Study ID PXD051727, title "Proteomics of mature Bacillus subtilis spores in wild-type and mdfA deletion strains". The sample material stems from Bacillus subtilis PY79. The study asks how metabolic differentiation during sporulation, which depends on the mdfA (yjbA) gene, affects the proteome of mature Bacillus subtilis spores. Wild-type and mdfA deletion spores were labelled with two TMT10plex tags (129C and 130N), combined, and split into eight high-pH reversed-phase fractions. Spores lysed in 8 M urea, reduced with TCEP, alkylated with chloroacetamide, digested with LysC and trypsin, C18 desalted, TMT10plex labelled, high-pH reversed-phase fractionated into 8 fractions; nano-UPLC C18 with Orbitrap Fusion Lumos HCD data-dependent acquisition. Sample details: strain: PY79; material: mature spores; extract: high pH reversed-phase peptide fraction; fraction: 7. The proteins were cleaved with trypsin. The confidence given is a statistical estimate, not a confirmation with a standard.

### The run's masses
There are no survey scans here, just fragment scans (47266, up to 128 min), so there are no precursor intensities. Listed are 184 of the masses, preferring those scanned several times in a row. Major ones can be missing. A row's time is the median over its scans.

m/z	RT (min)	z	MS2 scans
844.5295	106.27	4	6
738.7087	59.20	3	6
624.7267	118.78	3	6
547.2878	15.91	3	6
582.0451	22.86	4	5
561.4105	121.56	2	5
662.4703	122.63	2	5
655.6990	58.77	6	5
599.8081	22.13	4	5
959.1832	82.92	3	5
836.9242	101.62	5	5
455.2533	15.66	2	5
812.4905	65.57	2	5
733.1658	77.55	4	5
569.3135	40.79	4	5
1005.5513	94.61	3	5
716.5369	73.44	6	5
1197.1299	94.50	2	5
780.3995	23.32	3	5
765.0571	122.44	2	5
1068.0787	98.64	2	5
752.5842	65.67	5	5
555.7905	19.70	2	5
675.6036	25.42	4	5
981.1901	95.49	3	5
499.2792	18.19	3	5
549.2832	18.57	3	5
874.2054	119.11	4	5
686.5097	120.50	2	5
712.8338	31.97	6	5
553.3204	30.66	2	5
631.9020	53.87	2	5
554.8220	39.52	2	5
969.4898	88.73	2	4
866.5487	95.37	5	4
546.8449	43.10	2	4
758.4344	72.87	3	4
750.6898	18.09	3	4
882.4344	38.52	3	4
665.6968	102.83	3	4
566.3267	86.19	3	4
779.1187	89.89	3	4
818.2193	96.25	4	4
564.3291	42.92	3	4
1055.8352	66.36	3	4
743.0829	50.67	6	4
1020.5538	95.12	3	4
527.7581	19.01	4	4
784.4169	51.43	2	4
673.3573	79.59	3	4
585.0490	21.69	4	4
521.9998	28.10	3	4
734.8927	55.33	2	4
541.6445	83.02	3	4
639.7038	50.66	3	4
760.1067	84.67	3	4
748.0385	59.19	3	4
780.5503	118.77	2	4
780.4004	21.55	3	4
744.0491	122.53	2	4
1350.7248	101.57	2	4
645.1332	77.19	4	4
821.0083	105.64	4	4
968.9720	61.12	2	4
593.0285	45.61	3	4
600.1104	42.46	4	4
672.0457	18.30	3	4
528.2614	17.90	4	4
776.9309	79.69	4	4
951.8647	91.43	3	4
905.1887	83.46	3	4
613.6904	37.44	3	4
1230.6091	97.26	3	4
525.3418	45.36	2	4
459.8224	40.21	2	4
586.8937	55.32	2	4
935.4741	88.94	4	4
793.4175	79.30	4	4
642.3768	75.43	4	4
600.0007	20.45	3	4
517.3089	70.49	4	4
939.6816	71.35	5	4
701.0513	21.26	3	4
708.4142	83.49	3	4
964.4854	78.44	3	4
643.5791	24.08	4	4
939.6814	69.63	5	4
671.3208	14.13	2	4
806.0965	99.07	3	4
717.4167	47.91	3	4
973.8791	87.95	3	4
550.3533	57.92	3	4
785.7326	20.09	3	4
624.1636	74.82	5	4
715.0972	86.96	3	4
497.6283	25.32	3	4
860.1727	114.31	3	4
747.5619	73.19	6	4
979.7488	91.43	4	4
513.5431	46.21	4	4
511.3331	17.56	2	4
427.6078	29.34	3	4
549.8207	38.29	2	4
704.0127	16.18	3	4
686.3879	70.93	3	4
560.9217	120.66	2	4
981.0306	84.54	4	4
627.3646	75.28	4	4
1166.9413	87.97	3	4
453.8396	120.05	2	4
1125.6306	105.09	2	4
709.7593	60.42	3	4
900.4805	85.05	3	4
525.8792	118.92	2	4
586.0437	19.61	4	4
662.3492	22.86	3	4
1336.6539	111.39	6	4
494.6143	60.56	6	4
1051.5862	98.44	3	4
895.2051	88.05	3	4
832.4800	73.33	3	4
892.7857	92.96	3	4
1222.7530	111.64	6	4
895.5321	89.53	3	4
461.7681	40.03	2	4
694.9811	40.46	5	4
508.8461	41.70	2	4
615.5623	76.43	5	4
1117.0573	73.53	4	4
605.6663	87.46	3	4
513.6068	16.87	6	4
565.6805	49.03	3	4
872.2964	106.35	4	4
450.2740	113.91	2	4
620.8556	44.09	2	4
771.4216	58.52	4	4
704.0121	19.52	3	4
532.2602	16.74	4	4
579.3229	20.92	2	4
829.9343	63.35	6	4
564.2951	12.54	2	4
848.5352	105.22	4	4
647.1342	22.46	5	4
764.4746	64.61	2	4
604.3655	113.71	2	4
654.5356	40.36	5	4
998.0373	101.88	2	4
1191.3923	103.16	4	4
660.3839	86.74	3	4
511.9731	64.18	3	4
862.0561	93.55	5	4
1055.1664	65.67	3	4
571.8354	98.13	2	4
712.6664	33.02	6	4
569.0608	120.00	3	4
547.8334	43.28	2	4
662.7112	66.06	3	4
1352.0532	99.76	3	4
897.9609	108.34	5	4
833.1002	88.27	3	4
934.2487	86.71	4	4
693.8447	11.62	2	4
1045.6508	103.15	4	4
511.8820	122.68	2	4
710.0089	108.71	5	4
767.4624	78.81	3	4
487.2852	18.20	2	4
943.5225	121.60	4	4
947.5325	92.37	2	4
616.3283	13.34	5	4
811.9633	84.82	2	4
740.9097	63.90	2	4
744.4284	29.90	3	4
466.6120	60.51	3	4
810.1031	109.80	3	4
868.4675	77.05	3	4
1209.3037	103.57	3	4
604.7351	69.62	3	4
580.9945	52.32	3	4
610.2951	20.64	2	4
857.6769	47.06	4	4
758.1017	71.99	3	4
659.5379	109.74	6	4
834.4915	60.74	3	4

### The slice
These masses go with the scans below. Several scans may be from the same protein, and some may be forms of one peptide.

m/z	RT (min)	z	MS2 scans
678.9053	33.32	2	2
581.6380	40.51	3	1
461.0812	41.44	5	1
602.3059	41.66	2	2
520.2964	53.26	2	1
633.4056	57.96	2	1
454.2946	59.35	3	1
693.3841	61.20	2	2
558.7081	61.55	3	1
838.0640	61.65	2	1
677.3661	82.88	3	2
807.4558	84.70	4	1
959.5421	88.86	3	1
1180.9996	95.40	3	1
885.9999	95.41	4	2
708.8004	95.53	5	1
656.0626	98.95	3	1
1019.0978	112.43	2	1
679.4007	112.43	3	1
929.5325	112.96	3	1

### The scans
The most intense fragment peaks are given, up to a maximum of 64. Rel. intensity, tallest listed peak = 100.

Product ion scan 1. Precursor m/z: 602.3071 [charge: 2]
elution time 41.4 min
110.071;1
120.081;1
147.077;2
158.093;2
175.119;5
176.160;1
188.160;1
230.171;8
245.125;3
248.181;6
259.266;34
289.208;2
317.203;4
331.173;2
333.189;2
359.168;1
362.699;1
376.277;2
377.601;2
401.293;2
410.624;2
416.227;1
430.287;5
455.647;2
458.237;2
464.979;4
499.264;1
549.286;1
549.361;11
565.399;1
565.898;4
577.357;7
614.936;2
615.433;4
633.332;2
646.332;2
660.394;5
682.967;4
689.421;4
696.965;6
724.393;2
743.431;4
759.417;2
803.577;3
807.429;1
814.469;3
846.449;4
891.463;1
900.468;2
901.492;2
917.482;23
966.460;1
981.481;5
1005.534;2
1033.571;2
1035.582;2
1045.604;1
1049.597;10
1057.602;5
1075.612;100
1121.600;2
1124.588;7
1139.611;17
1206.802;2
Fragment assignments: 175.119 [y1], 333.189 [y3], 317.203 [b1], 430.287 [b2], 577.357 [b3], 724.393 [b4], 158.093 [y1-NH3], 245.125 [y2-NH3], 416.227 [y4-CH4SO], 660.394 [b4-CH4SO], 807.429 [b5-CH4SO], 289.208 [a1], 549.361 [a3], 120.081 [immonium F], 230.171 [whole tag]
Best candidate: (tmt)-SLFM(ox)M(ox)ASR (prob. 0.90)
Source protein: Teichoic acid poly(glycerol phosphate) polymerase (tagF, P13485)

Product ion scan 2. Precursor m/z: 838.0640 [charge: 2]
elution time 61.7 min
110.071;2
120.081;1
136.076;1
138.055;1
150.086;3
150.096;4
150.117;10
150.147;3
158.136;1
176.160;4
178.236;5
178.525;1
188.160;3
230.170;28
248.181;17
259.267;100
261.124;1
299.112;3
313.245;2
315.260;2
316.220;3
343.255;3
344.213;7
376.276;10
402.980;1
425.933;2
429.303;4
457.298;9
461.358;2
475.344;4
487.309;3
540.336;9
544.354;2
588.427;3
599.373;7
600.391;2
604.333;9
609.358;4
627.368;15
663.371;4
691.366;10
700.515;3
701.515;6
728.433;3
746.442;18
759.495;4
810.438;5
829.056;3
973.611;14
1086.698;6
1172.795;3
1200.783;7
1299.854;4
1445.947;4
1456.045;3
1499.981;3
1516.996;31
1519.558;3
Fragment assignments: 376.276 [y1], 475.344 [y2], 588.427 [y3], 701.515 [y4], 343.255 [b1], 700.515 [b2], 973.611 [b5], 487.309 [b5++], 1086.698 [b6], 600.391 [b7++], 315.260 [a1], 829.056 [parent-NH3++], 230.170 [whole tag]
Best candidate: (tmt)-LK(tmt)GTDILVK(tmt) isolated at M+1 (prob. 0.85)
Source protein: Alanine racemase 1 (alr1, P10725)

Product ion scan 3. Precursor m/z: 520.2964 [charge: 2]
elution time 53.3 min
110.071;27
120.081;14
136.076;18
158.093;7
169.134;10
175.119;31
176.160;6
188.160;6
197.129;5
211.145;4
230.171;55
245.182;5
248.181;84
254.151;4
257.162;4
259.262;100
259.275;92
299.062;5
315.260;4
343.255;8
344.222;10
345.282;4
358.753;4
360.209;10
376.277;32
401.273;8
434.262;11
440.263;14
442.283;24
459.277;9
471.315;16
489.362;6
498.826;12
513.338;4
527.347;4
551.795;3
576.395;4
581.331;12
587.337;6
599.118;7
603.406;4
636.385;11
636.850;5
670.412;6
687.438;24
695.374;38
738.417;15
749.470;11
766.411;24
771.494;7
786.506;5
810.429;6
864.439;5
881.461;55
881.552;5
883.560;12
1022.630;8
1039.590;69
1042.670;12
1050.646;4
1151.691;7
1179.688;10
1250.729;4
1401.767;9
Fragment assignments: 175.119 [y1], 434.262 [b2], 581.331 [b3], 695.374 [b4], 766.411 [b5], 158.093 [y1-NH3], 257.162 [y2-NH3], 738.417 [a5], 1039.590 [parent], 120.081 [immonium F], 230.171 [whole tag]
Best candidate: (tmt)-GFFNAVR (prob. 0.90)
Source protein: Alanine racemase 1 (alr1, P10725)

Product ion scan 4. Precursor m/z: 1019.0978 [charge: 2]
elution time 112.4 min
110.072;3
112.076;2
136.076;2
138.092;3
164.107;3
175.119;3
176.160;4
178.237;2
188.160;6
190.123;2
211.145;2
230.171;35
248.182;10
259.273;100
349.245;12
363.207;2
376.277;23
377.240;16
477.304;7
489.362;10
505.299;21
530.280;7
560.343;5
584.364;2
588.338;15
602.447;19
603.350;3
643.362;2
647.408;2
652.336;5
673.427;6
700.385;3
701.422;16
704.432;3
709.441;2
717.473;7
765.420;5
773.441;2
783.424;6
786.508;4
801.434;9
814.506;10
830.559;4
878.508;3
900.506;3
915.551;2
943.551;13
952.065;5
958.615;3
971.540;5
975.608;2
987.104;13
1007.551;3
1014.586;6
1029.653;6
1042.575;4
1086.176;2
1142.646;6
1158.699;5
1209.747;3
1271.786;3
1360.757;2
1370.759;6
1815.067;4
Fragment assignments: 376.277 [y1], 489.362 [y2], 602.447 [y3], 717.473 [y4], 830.559 [y5], 958.615 [y6], 1029.653 [y7], 1158.699 [y8], 1271.786 [y9], 377.240 [b1], 505.299 [b2], 652.336 [b3], 765.420 [b4], 878.508 [b5], 1007.551 [b6], 588.338 [b3-CH4SO], 701.422 [b4-CH4SO], 814.506 [b5-CH4SO], 943.551 [b6-CH4SO], 1014.586 [b7-CH4SO], 1142.646 [b8-CH4SO], 1370.759 [b10-CH4SO], 349.245 [a1], 477.304 [a2], 230.171 [whole tag]
Best candidate: (tmt)-FQM(ox)LIEAQLDLLK(tmt) isolated at M+1 (prob. 0.99)
Source protein: Septum site-determining protein DivIVA (divIVA, P71021)

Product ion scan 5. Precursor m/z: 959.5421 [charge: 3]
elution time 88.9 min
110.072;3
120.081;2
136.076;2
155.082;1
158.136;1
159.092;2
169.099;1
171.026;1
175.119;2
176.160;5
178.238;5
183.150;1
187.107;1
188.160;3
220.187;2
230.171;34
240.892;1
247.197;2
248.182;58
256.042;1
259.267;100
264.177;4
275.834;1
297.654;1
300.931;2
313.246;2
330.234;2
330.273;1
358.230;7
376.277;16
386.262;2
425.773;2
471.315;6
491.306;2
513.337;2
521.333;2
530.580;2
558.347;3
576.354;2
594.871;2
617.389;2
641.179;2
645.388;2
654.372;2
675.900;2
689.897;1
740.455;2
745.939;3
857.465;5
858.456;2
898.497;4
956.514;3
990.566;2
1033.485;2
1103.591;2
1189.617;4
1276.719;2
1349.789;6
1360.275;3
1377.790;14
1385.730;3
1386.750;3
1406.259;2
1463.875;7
Fragment assignments: 376.277 [y1], 491.306 [y2], 654.372 [y3], 898.497 [y5], 1189.617 [y8], 1385.730 [y10], 358.230 [b1], 471.315 [b2], 558.347 [b3], 645.388 [b4], 857.465 [b6], 1377.790 [b8], 745.939 [b9++], 330.234 [a1], 617.389 [a4], 1349.789 [a8], 120.081 [immonium F], 136.076 [immonium Y], 230.171 [whole tag]
Best candidate: (tmt)-QISSPDYK(tmt)LPVSFGPFYDK(tmt) isolated at M+1 (prob. 0.90)
Source protein: Teichoic acid poly(glycerol phosphate) polymerase (tagF, P13485)

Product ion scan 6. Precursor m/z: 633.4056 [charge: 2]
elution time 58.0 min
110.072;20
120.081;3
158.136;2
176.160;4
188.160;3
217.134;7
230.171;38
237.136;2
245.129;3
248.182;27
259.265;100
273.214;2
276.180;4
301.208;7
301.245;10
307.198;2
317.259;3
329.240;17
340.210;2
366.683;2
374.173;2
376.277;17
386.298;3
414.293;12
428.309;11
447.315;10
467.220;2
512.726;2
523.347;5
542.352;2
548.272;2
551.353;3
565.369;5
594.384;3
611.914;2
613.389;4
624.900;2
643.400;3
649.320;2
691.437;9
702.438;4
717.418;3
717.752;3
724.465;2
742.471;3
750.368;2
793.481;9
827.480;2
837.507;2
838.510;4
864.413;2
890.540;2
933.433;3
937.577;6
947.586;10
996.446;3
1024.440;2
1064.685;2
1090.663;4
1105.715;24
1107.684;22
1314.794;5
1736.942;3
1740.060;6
Fragment assignments: 376.277 [y1], 523.347 [y2], 837.507 [y5], 329.240 [b1], 428.309 [b2], 542.352 [b3], 643.400 [b4], 742.471 [b5], 724.465 [b5-H2O], 301.245 [a1], 120.081 [immonium F], 230.171 [whole tag], 838.510 [y5 13C]
Best candidate: (tmt)-VVNTVFK(tmt) isolated at M+1 (prob. 0.99)
Source protein: Teichoic acid poly(glycerol phosphate) polymerase (tagF, P13485)

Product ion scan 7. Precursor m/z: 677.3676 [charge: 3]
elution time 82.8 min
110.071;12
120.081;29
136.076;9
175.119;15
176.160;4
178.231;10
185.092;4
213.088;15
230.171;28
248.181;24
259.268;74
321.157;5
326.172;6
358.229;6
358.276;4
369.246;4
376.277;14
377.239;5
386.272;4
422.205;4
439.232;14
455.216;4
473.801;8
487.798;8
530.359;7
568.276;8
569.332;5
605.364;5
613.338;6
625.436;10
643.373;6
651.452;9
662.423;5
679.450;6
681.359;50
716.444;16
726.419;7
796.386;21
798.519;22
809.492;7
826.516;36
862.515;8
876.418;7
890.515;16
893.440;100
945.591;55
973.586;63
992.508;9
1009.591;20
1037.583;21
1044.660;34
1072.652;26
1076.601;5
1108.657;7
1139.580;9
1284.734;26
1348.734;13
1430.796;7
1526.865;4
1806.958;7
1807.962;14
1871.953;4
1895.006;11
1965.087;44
Fragment assignments: 175.119 [y1], 439.232 [y3], 568.276 [y4], 681.359 [y5], 796.386 [y6], 893.440 [y7], 992.508 [y8], 1139.580 [y9], 386.272 [b1], 890.515 [b5], 1037.583 [b6], 1348.734 [b9], 321.157 [y2-NH3], 422.205 [y3-NH3], 876.418 [y7-NH3], 613.338 [b3-NH3], 679.450 [b4-CH4SO], 726.419 [b4-NH3], 826.516 [b5-CH4SO], 973.586 [b6-CH4SO], 1072.652 [b7-CH4SO], 1284.734 [b9-CH4SO], 1526.865 [b11-CH4SO], 358.276 [a1], 862.515 [a5], 1009.591 [a6], 326.172 [internal-PDI], 455.216 [internal-PDIE], 120.081 [immonium F], 136.076 [immonium Y], 230.171 [whole tag]
Best candidate: (tmt)-RPM(ox)LFFVPDIETYR isolated at M+1 (prob. 0.95)
Source protein: Teichoic acid poly(glycerol phosphate) polymerase (tagF, P13485)

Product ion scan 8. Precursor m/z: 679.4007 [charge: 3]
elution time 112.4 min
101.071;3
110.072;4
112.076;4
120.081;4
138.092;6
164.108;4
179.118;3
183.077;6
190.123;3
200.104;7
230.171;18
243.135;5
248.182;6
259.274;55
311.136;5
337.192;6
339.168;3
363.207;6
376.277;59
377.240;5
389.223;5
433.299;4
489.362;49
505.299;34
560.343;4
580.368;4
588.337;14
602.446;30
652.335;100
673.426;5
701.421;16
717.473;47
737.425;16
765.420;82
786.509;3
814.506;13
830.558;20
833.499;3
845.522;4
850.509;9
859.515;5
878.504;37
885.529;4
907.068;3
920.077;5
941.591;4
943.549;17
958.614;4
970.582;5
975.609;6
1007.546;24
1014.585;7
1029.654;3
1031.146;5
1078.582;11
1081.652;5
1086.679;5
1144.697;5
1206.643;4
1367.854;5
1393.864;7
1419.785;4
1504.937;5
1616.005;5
Fragment assignments: 376.277 [y1], 489.362 [y2], 602.446 [y3], 717.473 [y4], 830.558 [y5], 958.614 [y6], 1029.654 [y7], 377.240 [b1], 505.299 [b2], 652.335 [b3], 765.420 [b4], 878.504 [b5], 1007.546 [b6], 1078.582 [b7], 1206.643 [b8], 941.591 [y6-NH3], 588.337 [b3-CH4SO], 701.421 [b4-CH4SO], 814.506 [b5-CH4SO], 943.549 [b6-CH4SO], 1014.585 [b7-CH4SO], 737.425 [a4], 850.509 [a5], 200.104 [internal-AQ], 243.135 [internal-IE], 101.071 [immonium Q], 120.081 [immonium F], 230.171 [whole tag]
Best candidate: (tmt)-FQM(ox)LIEAQLDLLK(tmt) (prob. 0.99)
Source protein: Septum site-determining protein DivIVA (divIVA, P71021)

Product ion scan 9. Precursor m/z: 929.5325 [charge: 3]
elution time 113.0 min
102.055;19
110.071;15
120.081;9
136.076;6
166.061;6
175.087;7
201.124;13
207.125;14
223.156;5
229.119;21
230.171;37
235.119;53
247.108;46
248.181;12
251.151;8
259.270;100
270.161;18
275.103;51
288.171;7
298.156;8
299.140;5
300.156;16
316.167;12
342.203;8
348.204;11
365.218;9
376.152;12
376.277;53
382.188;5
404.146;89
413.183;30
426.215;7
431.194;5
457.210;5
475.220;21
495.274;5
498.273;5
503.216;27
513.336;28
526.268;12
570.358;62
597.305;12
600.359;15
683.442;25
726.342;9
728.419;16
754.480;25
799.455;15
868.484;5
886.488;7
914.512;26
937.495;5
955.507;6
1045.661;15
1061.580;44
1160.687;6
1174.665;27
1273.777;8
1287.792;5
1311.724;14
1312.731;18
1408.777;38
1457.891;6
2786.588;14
Fragment assignments: 376.277 [y1], 1045.661 [y7], 1160.687 [y8], 1273.777 [y9], 1457.891 [y11], 600.359 [b4], 728.419 [b6], 799.455 [b7], 886.488 [b8], 868.484 [b8-H2O], 2786.588 [parent], 102.055 [immonium E], 230.171 [whole tag]
Best candidate: (tmt)-AALDAGASC(cam)LAVAILDEAISLRK(tmt) (prob. 0.90)
Source protein: Alanine racemase 1 (alr1, P10725)

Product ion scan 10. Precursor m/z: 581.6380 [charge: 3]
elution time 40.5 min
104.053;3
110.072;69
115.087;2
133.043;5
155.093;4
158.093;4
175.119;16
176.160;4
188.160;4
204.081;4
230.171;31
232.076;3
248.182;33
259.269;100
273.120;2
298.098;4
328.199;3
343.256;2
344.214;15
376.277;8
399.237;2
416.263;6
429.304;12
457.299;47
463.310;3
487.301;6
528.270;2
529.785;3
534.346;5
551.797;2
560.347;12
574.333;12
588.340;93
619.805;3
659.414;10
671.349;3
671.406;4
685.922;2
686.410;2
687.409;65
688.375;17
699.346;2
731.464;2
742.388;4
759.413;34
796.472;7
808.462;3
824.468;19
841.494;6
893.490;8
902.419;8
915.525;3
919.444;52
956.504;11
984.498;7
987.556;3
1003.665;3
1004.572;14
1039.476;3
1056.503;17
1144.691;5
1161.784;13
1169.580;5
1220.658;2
Fragment assignments: 175.119 [y1], 416.263 [y4], 487.301 [y5], 574.333 [y6], 688.375 [y7], 759.413 [y8], 919.444 [y9], 1056.503 [y10], 344.214 [b1], 457.299 [b2], 588.340 [b3], 687.409 [b4], 824.468 [b5], 984.498 [b6], 528.270 [b7++], 1169.580 [b8], 158.093 [y1-NH3], 328.199 [y3-NH3], 399.237 [y4-NH3], 671.349 [y7-NH3], 742.388 [y8-NH3], 902.419 [y9-NH3], 1039.476 [y10-NH3], 619.805 [b9-H2O++], 429.304 [a2], 560.347 [a3], 659.414 [a4], 796.472 [a5], 956.504 [a6], 204.081 [internal-C(cam)A-CO], 232.076 [internal-C(cam)A], 273.120 [internal-ANS], 298.098 [internal-HC(cam)], 104.053 [immonium M], 110.072 [immonium H], 133.043 [immonium C(cam)], 230.171 [whole tag]
Best candidate: (tmt)-NLMVHC(cam)ANSAAGLR (prob. 0.99)
Source protein: Alanine racemase 1 (alr1, P10725)

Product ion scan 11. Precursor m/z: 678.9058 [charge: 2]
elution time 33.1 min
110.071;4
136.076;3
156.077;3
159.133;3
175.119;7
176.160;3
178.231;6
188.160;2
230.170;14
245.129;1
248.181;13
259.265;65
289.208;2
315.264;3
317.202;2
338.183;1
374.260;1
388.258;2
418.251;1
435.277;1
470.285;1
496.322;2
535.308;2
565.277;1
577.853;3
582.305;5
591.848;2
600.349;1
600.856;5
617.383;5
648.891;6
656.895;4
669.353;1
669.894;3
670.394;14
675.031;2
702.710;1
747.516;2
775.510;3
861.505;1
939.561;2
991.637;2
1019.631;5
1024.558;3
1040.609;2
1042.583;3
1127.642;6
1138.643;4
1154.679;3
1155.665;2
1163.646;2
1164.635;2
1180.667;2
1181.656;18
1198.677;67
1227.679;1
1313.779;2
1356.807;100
Fragment assignments: 175.119 [y1], 338.183 [y2], 582.305 [y4], 939.561 [y5], 470.285 [y5++], 1040.609 [y6], 317.202 [b1], 418.251 [b2], 775.510 [b3], 1019.631 [b5], 591.848 [b6++], 565.277 [y4-NH3], 289.208 [a1], 747.516 [a3], 991.637 [a5], 670.394 [parent-NH3++], 1356.807 [parent], 136.076 [immonium Y], 230.170 [whole tag]
Best candidate: (tmt)-STK(tmt)PFYR (prob. 0.90)
Source protein: Alanine racemase 1 (alr1, P10725)

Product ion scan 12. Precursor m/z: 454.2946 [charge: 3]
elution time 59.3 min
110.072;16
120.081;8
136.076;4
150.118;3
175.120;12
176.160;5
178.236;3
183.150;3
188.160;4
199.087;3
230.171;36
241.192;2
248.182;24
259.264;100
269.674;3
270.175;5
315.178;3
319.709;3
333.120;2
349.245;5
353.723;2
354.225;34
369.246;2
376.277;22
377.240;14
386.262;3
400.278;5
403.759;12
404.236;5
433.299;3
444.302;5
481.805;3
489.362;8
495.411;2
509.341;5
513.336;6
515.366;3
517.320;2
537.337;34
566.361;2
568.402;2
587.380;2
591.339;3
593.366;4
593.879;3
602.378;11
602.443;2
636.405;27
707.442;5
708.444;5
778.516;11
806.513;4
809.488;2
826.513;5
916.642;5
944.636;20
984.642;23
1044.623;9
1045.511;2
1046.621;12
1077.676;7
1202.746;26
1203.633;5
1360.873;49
Fragment assignments: 175.120 [y1], 444.302 [y5++], 984.642 [y6], 377.240 [b1], 587.380 [b3], 944.636 [b4], 593.879 [b6++], 349.245 [a1], 916.642 [a4], 1360.873 [parent], 120.081 [immonium F], 230.171 [whole tag]
Best candidate: (tmt)-FPIK(tmt)LER (prob. 0.90)
Source protein: Teichoic acid poly(glycerol phosphate) polymerase (tagF, P13485)

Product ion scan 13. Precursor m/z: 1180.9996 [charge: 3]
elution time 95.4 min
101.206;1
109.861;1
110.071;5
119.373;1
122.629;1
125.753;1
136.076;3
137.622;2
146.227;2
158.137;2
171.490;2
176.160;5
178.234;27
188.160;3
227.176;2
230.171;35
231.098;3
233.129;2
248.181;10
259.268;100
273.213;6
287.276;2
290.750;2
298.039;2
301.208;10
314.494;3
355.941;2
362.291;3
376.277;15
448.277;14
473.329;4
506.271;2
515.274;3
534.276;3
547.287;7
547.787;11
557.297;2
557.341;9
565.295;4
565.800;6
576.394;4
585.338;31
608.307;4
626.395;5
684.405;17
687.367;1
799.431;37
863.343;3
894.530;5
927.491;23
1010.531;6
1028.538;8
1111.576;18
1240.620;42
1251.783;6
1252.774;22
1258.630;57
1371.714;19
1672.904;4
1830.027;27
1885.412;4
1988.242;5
Fragment assignments: 376.277 [y1], 576.394 [y3], 894.530 [y6], 1251.783 [y7], 626.395 [y7++], 301.208 [b1], 448.277 [b2], 585.338 [b3], 684.405 [b4], 799.431 [b5], 927.491 [b6], 1028.538 [b7], 565.295 [b8++], 1258.630 [b9], 1371.714 [b10], 1010.531 [b7-H2O], 1111.576 [b8-H2O], 1240.620 [b9-H2O], 273.213 [a1], 557.341 [a3], 227.176 [internal-LL], 231.098 [internal-TE], 110.071 [immonium H], 136.076 [immonium Y], 230.171 [whole tag], 565.800 [b8++ 13C]
Best candidate: (tmt)-AFHVDQTTELLILPYTTDK(tmt)GNFSIK(tmt) isolated at M+2 (prob. 0.99)
Source protein: Teichoic acid poly(glycerol phosphate) polymerase (tagF, P13485)

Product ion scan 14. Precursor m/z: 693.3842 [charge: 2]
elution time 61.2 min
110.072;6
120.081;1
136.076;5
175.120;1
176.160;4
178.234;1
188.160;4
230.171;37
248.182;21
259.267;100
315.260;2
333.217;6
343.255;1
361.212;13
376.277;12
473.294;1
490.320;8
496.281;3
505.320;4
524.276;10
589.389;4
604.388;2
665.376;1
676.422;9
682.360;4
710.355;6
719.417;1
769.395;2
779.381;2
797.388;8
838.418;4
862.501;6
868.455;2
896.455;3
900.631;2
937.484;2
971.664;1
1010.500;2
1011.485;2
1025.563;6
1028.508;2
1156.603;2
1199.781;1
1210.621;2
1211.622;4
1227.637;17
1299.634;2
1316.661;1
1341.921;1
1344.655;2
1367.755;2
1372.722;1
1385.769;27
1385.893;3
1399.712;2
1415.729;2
Fragment assignments: 376.277 [y1], 490.320 [y2], 589.389 [y3], 676.422 [y4], 862.501 [y5], 1025.563 [y6], 361.212 [b1], 524.276 [b2], 710.355 [b3], 797.388 [b4], 896.455 [b5], 1010.500 [b6], 473.294 [y2-NH3], 779.381 [b4-H2O], 333.217 [a1], 496.281 [a2], 682.360 [a3], 769.395 [a4], 1385.769 [parent], 136.076 [immonium Y], 230.171 [whole tag]
Best candidate: (tmt)-MYWSVNK(tmt) (prob. 0.99)
Source protein: Teichoic acid poly(glycerol phosphate) polymerase (tagF, P13485)

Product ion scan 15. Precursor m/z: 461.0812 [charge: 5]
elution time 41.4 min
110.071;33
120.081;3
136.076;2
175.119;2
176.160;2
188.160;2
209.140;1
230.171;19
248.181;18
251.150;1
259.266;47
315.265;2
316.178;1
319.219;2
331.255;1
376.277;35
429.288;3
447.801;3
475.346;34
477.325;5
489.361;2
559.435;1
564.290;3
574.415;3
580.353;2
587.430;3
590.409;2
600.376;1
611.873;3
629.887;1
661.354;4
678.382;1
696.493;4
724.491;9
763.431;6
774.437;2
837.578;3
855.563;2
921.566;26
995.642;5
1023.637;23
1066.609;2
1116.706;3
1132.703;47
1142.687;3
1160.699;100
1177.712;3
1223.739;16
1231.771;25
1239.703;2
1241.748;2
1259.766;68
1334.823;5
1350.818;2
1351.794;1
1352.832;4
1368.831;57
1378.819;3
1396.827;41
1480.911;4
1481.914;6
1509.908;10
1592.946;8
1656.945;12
Fragment assignments: 376.277 [y1], 475.346 [y2], 574.415 [y3], 587.430 [b1], 724.491 [b2], 837.578 [b3], 447.801 [b4++], 1023.637 [b5], 1160.699 [b6], 1259.766 [b7], 1396.827 [b8], 1509.908 [b9], 1656.945 [b10], 1142.687 [b6-H2O], 1241.748 [b7-H2O], 1378.819 [b8-H2O], 1592.946 [b10-CH4SO], 559.435 [a1], 696.493 [a2], 995.642 [a5], 1132.703 [a6], 1231.771 [a7], 1368.831 [a8], 1481.914 [a9], 251.150 [internal-HI], 110.071 [immonium H], 230.171 [whole tag]
Best candidate: (tmt)-K(tmt)HIGEHVHLM(ox)AVVK(tmt) (prob. 0.99)
Source protein: Alanine racemase 1 (alr1, P10725)

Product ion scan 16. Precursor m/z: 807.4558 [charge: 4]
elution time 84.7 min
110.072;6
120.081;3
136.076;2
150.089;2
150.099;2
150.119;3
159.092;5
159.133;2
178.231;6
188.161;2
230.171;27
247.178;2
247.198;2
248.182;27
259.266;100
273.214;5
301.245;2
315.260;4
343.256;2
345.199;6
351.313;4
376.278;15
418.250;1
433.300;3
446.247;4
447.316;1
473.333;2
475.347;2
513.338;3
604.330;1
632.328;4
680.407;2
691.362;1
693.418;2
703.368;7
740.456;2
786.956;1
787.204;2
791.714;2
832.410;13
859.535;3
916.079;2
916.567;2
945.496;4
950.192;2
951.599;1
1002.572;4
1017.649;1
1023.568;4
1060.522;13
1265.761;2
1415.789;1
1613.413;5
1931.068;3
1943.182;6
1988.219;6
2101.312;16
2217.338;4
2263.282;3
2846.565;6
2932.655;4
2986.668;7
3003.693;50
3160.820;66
Fragment assignments: 376.278 [y1], 345.199 [b1], 446.247 [b2], 632.328 [b3], 703.368 [b4], 832.410 [b5], 945.496 [b6], 1060.522 [b7], 1931.068 [b13], 1017.649 [y5-CH4SO], 1988.219 [y12-CH4SO], 2101.312 [y13-CH4SO], 418.250 [a2], 604.330 [a3], 159.092 [immonium W], 230.171 [whole tag]
Best candidate: (tmt)-DTWAEIDLSAIK(tmt)ENVSNM(ox)K(tmt)K(tmt) isolated at M+2 (prob. 0.80); or (tmt)-DTWAEIDLSAIK(tmt)EN(deam)VSNM(ox)K(tmt)K(tmt) isolated at M+1 (prob. 0.05)
Source protein: Alanine racemase 1 (alr1, P10725)

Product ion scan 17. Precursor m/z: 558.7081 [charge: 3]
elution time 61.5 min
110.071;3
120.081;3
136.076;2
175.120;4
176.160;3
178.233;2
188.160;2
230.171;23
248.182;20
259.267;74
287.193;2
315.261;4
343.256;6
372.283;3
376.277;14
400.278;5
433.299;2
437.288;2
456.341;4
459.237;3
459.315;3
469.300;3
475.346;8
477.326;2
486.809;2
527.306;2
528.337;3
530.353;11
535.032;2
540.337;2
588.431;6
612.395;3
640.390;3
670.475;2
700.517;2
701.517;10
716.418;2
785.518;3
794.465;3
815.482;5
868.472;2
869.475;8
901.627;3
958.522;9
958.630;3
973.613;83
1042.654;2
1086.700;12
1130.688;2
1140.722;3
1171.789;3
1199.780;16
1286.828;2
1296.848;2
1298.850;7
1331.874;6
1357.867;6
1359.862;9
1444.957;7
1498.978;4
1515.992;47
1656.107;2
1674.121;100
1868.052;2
Fragment assignments: 376.277 [y1], 475.346 [y2], 588.431 [y3], 701.517 [y4], 1331.874 [y8], 343.256 [b1], 700.517 [b2], 973.613 [b5], 1086.700 [b6], 1199.780 [b7], 1298.850 [b8], 315.261 [a1], 1171.789 [a7], 1674.121 [parent], 230.171 [whole tag]
Best candidate: (tmt)-LK(tmt)GTDILVK(tmt) (prob. 0.99)
Source protein: Alanine racemase 1 (alr1, P10725)

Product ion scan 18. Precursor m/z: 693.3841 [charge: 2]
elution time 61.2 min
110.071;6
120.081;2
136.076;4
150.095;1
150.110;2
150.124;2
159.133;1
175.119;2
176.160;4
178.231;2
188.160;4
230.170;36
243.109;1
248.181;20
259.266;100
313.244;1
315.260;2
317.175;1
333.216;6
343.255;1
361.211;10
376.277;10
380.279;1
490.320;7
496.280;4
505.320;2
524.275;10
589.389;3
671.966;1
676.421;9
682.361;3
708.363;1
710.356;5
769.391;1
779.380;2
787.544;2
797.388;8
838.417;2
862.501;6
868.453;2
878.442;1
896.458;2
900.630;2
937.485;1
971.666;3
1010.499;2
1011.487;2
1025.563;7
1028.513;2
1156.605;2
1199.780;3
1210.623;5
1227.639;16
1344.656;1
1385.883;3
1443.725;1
Same precursor as scan 14 and at about the same time. Shared peaks include that scan's b5, b6, y1, y2, y3, y4, y5 and y6.
Fragment assignments: 376.277 [y1], 490.320 [y2], 589.389 [y3], 676.421 [y4], 862.501 [y5], 1025.563 [y6], 361.211 [b1], 524.275 [b2], 710.356 [b3], 797.388 [b4], 896.458 [b5], 1010.499 [b6], 779.380 [b4-H2O], 878.442 [b5-H2O], 333.216 [a1], 496.280 [a2], 682.361 [a3], 769.391 [a4], 136.076 [immonium Y], 230.170 [whole tag]
Best candidate: (tmt)-MYWSVNK(tmt) (prob. 0.99)
Source protein: Teichoic acid poly(glycerol phosphate) polymerase (tagF, P13485)

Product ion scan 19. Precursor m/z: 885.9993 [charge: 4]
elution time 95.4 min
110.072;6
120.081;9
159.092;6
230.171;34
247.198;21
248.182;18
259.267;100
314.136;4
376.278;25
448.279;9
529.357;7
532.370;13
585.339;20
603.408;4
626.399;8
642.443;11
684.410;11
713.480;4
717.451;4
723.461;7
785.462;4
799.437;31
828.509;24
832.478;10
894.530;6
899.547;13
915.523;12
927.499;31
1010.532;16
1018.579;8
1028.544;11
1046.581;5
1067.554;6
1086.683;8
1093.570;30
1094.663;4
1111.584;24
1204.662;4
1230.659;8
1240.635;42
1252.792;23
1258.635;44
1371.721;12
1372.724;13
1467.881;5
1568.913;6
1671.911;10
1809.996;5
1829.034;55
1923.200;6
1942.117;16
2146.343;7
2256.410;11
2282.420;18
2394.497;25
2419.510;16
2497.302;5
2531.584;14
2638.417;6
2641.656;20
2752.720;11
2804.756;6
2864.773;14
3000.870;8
Fragment assignments: 376.278 [y1], 723.461 [y4], 894.530 [y6], 626.399 [y7++], 1568.913 [y10], 1829.034 [y12], 1942.117 [y13], 448.279 [b2], 585.339 [b3], 684.410 [b4], 799.437 [b5], 927.499 [b6], 1028.544 [b7], 1258.635 [b9], 1371.721 [b10], 1010.532 [b7-H2O], 1111.584 [b8-H2O], 1240.635 [b9-H2O], 110.072 [immonium H], 120.081 [immonium F], 230.171 [whole tag], 1372.724 [b10 13C]
Best candidate: (tmt)-AFHVDQTTELLILPYTTDK(tmt)GNFSIK(tmt) isolated at M+2 (prob. 0.99)
Source protein: Teichoic acid poly(glycerol phosphate) polymerase (tagF, P13485)

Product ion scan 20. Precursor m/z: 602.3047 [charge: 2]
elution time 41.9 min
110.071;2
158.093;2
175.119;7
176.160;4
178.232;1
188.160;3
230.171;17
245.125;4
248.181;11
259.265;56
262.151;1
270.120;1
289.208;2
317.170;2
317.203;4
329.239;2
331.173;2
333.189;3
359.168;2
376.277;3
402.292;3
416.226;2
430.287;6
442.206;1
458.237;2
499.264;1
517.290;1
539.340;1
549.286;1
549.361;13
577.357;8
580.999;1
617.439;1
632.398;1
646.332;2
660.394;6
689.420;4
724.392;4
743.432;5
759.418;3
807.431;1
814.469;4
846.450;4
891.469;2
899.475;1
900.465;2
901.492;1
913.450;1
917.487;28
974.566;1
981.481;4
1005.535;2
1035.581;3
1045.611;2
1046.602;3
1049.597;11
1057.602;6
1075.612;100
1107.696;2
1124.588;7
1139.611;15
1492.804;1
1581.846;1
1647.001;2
Same precursor as scan 1. Shared peaks include scan 1's b1, b2, b3, b4, y1 and y3.
Fragment assignments: 175.119 [y1], 262.151 [y2], 333.189 [y3], 317.203 [b1], 430.287 [b2], 577.357 [b3], 724.392 [b4], 158.093 [y1-NH3], 245.125 [y2-NH3], 416.226 [y4-CH4SO], 660.394 [b4-CH4SO], 807.431 [b5-CH4SO], 289.208 [a1], 402.292 [a2], 549.361 [a3], 230.171 [whole tag]
Best candidate: (tmt)-SLFM(ox)M(ox)ASR (prob. 0.90)
Source protein: Teichoic acid poly(glycerol phosphate) polymerase (tagF, P13485)

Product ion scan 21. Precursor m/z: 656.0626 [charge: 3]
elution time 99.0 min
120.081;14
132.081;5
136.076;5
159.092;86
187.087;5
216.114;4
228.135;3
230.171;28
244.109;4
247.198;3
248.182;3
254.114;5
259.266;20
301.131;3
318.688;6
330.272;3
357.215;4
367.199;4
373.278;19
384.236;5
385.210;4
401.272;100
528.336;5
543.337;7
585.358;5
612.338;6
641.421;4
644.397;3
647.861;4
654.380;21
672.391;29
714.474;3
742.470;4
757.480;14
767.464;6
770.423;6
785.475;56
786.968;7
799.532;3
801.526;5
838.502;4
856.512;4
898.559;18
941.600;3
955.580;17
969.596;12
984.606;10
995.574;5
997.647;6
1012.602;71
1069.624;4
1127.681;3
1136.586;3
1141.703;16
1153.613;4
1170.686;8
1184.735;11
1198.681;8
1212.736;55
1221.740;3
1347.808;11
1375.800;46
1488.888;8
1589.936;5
Fragment assignments: none
Best candidate: not identified

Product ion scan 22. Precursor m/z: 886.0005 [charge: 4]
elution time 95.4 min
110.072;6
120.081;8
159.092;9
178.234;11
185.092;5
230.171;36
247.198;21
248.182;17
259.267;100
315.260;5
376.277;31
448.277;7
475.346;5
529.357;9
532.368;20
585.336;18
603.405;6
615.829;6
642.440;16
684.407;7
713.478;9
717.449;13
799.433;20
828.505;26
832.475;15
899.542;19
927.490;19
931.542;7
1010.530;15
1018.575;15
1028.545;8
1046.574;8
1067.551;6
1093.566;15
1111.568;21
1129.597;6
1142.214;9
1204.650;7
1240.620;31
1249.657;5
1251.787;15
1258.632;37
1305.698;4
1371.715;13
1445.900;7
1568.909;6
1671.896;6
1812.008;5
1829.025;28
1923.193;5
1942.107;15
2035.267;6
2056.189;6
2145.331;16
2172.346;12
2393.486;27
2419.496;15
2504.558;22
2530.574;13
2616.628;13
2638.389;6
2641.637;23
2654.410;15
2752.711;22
Fragment assignments: 376.277 [y1], 1251.787 [y7], 1568.909 [y10], 1829.025 [y12], 1942.107 [y13], 448.277 [b2], 585.336 [b3], 684.407 [b4], 799.433 [b5], 927.490 [b6], 1028.545 [b7], 1129.597 [b8], 1258.632 [b9], 1371.715 [b10], 1812.008 [y12-NH3], 1010.530 [b7-H2O], 1111.568 [b8-H2O], 1240.620 [b9-H2O], 110.072 [immonium H], 120.081 [immonium F], 230.171 [whole tag]
Best candidate: (tmt)-AFHVDQTTELLILPYTTDK(tmt)GNFSIK(tmt) isolated at M+2 (prob. 0.99)
Source protein: Teichoic acid poly(glycerol phosphate) polymerase (tagF, P13485)

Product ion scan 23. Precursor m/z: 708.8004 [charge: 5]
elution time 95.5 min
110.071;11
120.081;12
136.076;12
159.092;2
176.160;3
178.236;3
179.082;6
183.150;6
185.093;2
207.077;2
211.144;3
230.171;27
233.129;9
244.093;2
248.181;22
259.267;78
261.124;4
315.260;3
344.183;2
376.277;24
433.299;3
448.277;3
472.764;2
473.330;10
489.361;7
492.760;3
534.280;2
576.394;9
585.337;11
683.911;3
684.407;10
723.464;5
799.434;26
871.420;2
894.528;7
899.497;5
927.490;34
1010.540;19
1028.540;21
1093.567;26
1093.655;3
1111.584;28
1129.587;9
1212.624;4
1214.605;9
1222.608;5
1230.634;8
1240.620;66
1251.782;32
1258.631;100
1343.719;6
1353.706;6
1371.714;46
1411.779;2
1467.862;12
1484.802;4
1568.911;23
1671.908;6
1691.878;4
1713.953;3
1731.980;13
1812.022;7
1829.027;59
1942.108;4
Fragment assignments: 376.277 [y1], 489.361 [y2], 576.394 [y3], 723.464 [y4], 894.528 [y6], 1251.782 [y7], 683.911 [y8++], 1467.862 [y9], 1568.911 [y10], 1731.980 [y11], 1829.027 [y12], 1942.108 [y13], 448.277 [b2], 585.337 [b3], 684.407 [b4], 799.434 [b5], 927.490 [b6], 1028.540 [b7], 1129.587 [b8], 1258.631 [b9], 1371.714 [b10], 1484.802 [b11], 1713.953 [y11-H2O], 1111.584 [b8-H2O], 1240.620 [b9-H2O], 1353.706 [b10-H2O], 899.497 [a6], 1230.634 [a9], 1343.719 [a10], 183.150 [internal-LP-CO], 211.144 [internal-LP], 233.129 [internal-PY-CO], 244.093 [internal-DQ], 261.124 [internal-PY], 344.183 [internal-TEL], 110.071 [immonium H], 120.081 [immonium F], 136.076 [immonium Y], 230.171 [whole tag]
Best candidate: (tmt)-AFHVDQTTELLILPYTTDK(tmt)GNFSIK(tmt) isolated at M+1 (prob. 0.99)
Source protein: Teichoic acid poly(glycerol phosphate) polymerase (tagF, P13485)

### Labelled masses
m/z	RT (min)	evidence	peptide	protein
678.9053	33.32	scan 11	(tmt)-STK(tmt)PFYR	alr1
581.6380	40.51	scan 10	(tmt)-NLMVHC(cam)ANSAAGLR	alr1
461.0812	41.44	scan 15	(tmt)-K(tmt)HIGEHVHLM(ox)AVVK(tmt)	alr1
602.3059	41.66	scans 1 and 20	(tmt)-SLFM(ox)M(ox)ASR	tagF
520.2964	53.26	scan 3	(tmt)-GFFNAVR	alr1
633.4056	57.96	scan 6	(tmt)-VVNTVFK(tmt) isolated at M+1	tagF
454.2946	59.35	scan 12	(tmt)-FPIK(tmt)LER	tagF
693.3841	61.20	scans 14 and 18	(tmt)-MYWSVNK(tmt)	tagF
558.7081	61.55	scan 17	(tmt)-LK(tmt)GTDILVK(tmt)	alr1
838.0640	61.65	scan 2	(tmt)-LK(tmt)GTDILVK(tmt) isolated at M+1	alr1
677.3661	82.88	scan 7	(tmt)-RPM(ox)LFFVPDIETYR isolated at M+1	tagF
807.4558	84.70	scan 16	(tmt)-DTWAEIDLSAIK(tmt)ENVSNM(ox)K(tmt)K(tmt) isolated at M+2 (uncertain)	alr1
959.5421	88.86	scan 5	(tmt)-QISSPDYK(tmt)LPVSFGPFYDK(tmt) isolated at M+1	tagF
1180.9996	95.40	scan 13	(tmt)-AFHVDQTTELLILPYTTDK(tmt)GNFSIK(tmt) isolated at M+2	tagF
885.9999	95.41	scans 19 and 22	(tmt)-AFHVDQTTELLILPYTTDK(tmt)GNFSIK(tmt) isolated at M+2	tagF
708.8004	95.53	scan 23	(tmt)-AFHVDQTTELLILPYTTDK(tmt)GNFSIK(tmt) isolated at M+1	tagF
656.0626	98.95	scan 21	unknown	-
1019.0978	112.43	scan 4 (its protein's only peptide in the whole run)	(tmt)-FQM(ox)LIEAQLDLLK(tmt) isolated at M+1	divIVA (rests on one peptide)
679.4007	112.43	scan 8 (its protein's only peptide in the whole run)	(tmt)-FQM(ox)LIEAQLDLLK(tmt)	divIVA (rests on one peptide)
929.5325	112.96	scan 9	(tmt)-AALDAGASC(cam)LAVAILDEAISLRK(tmt)	alr1

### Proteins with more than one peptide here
- Scans 1, 5, 6, 7, 12, 13, 14, 18, 19, 20, 22 and 23: 7 peptides of Teichoic acid poly(glycerol phosphate) polymerase (tagF, P13485). These scans cover residues 140-164, 220-226, 369-376, 414-420, 663-676, 707-725 and 738-744 of its 746 residues.
- Scans 2, 3, 9, 10, 11, 15, 16 and 17: 7 peptides of Alanine racemase 1 (alr1, P10725). These scans cover residues 2-41, 55-77, 197-210, 214-220 and 293-301 of its 389 residues.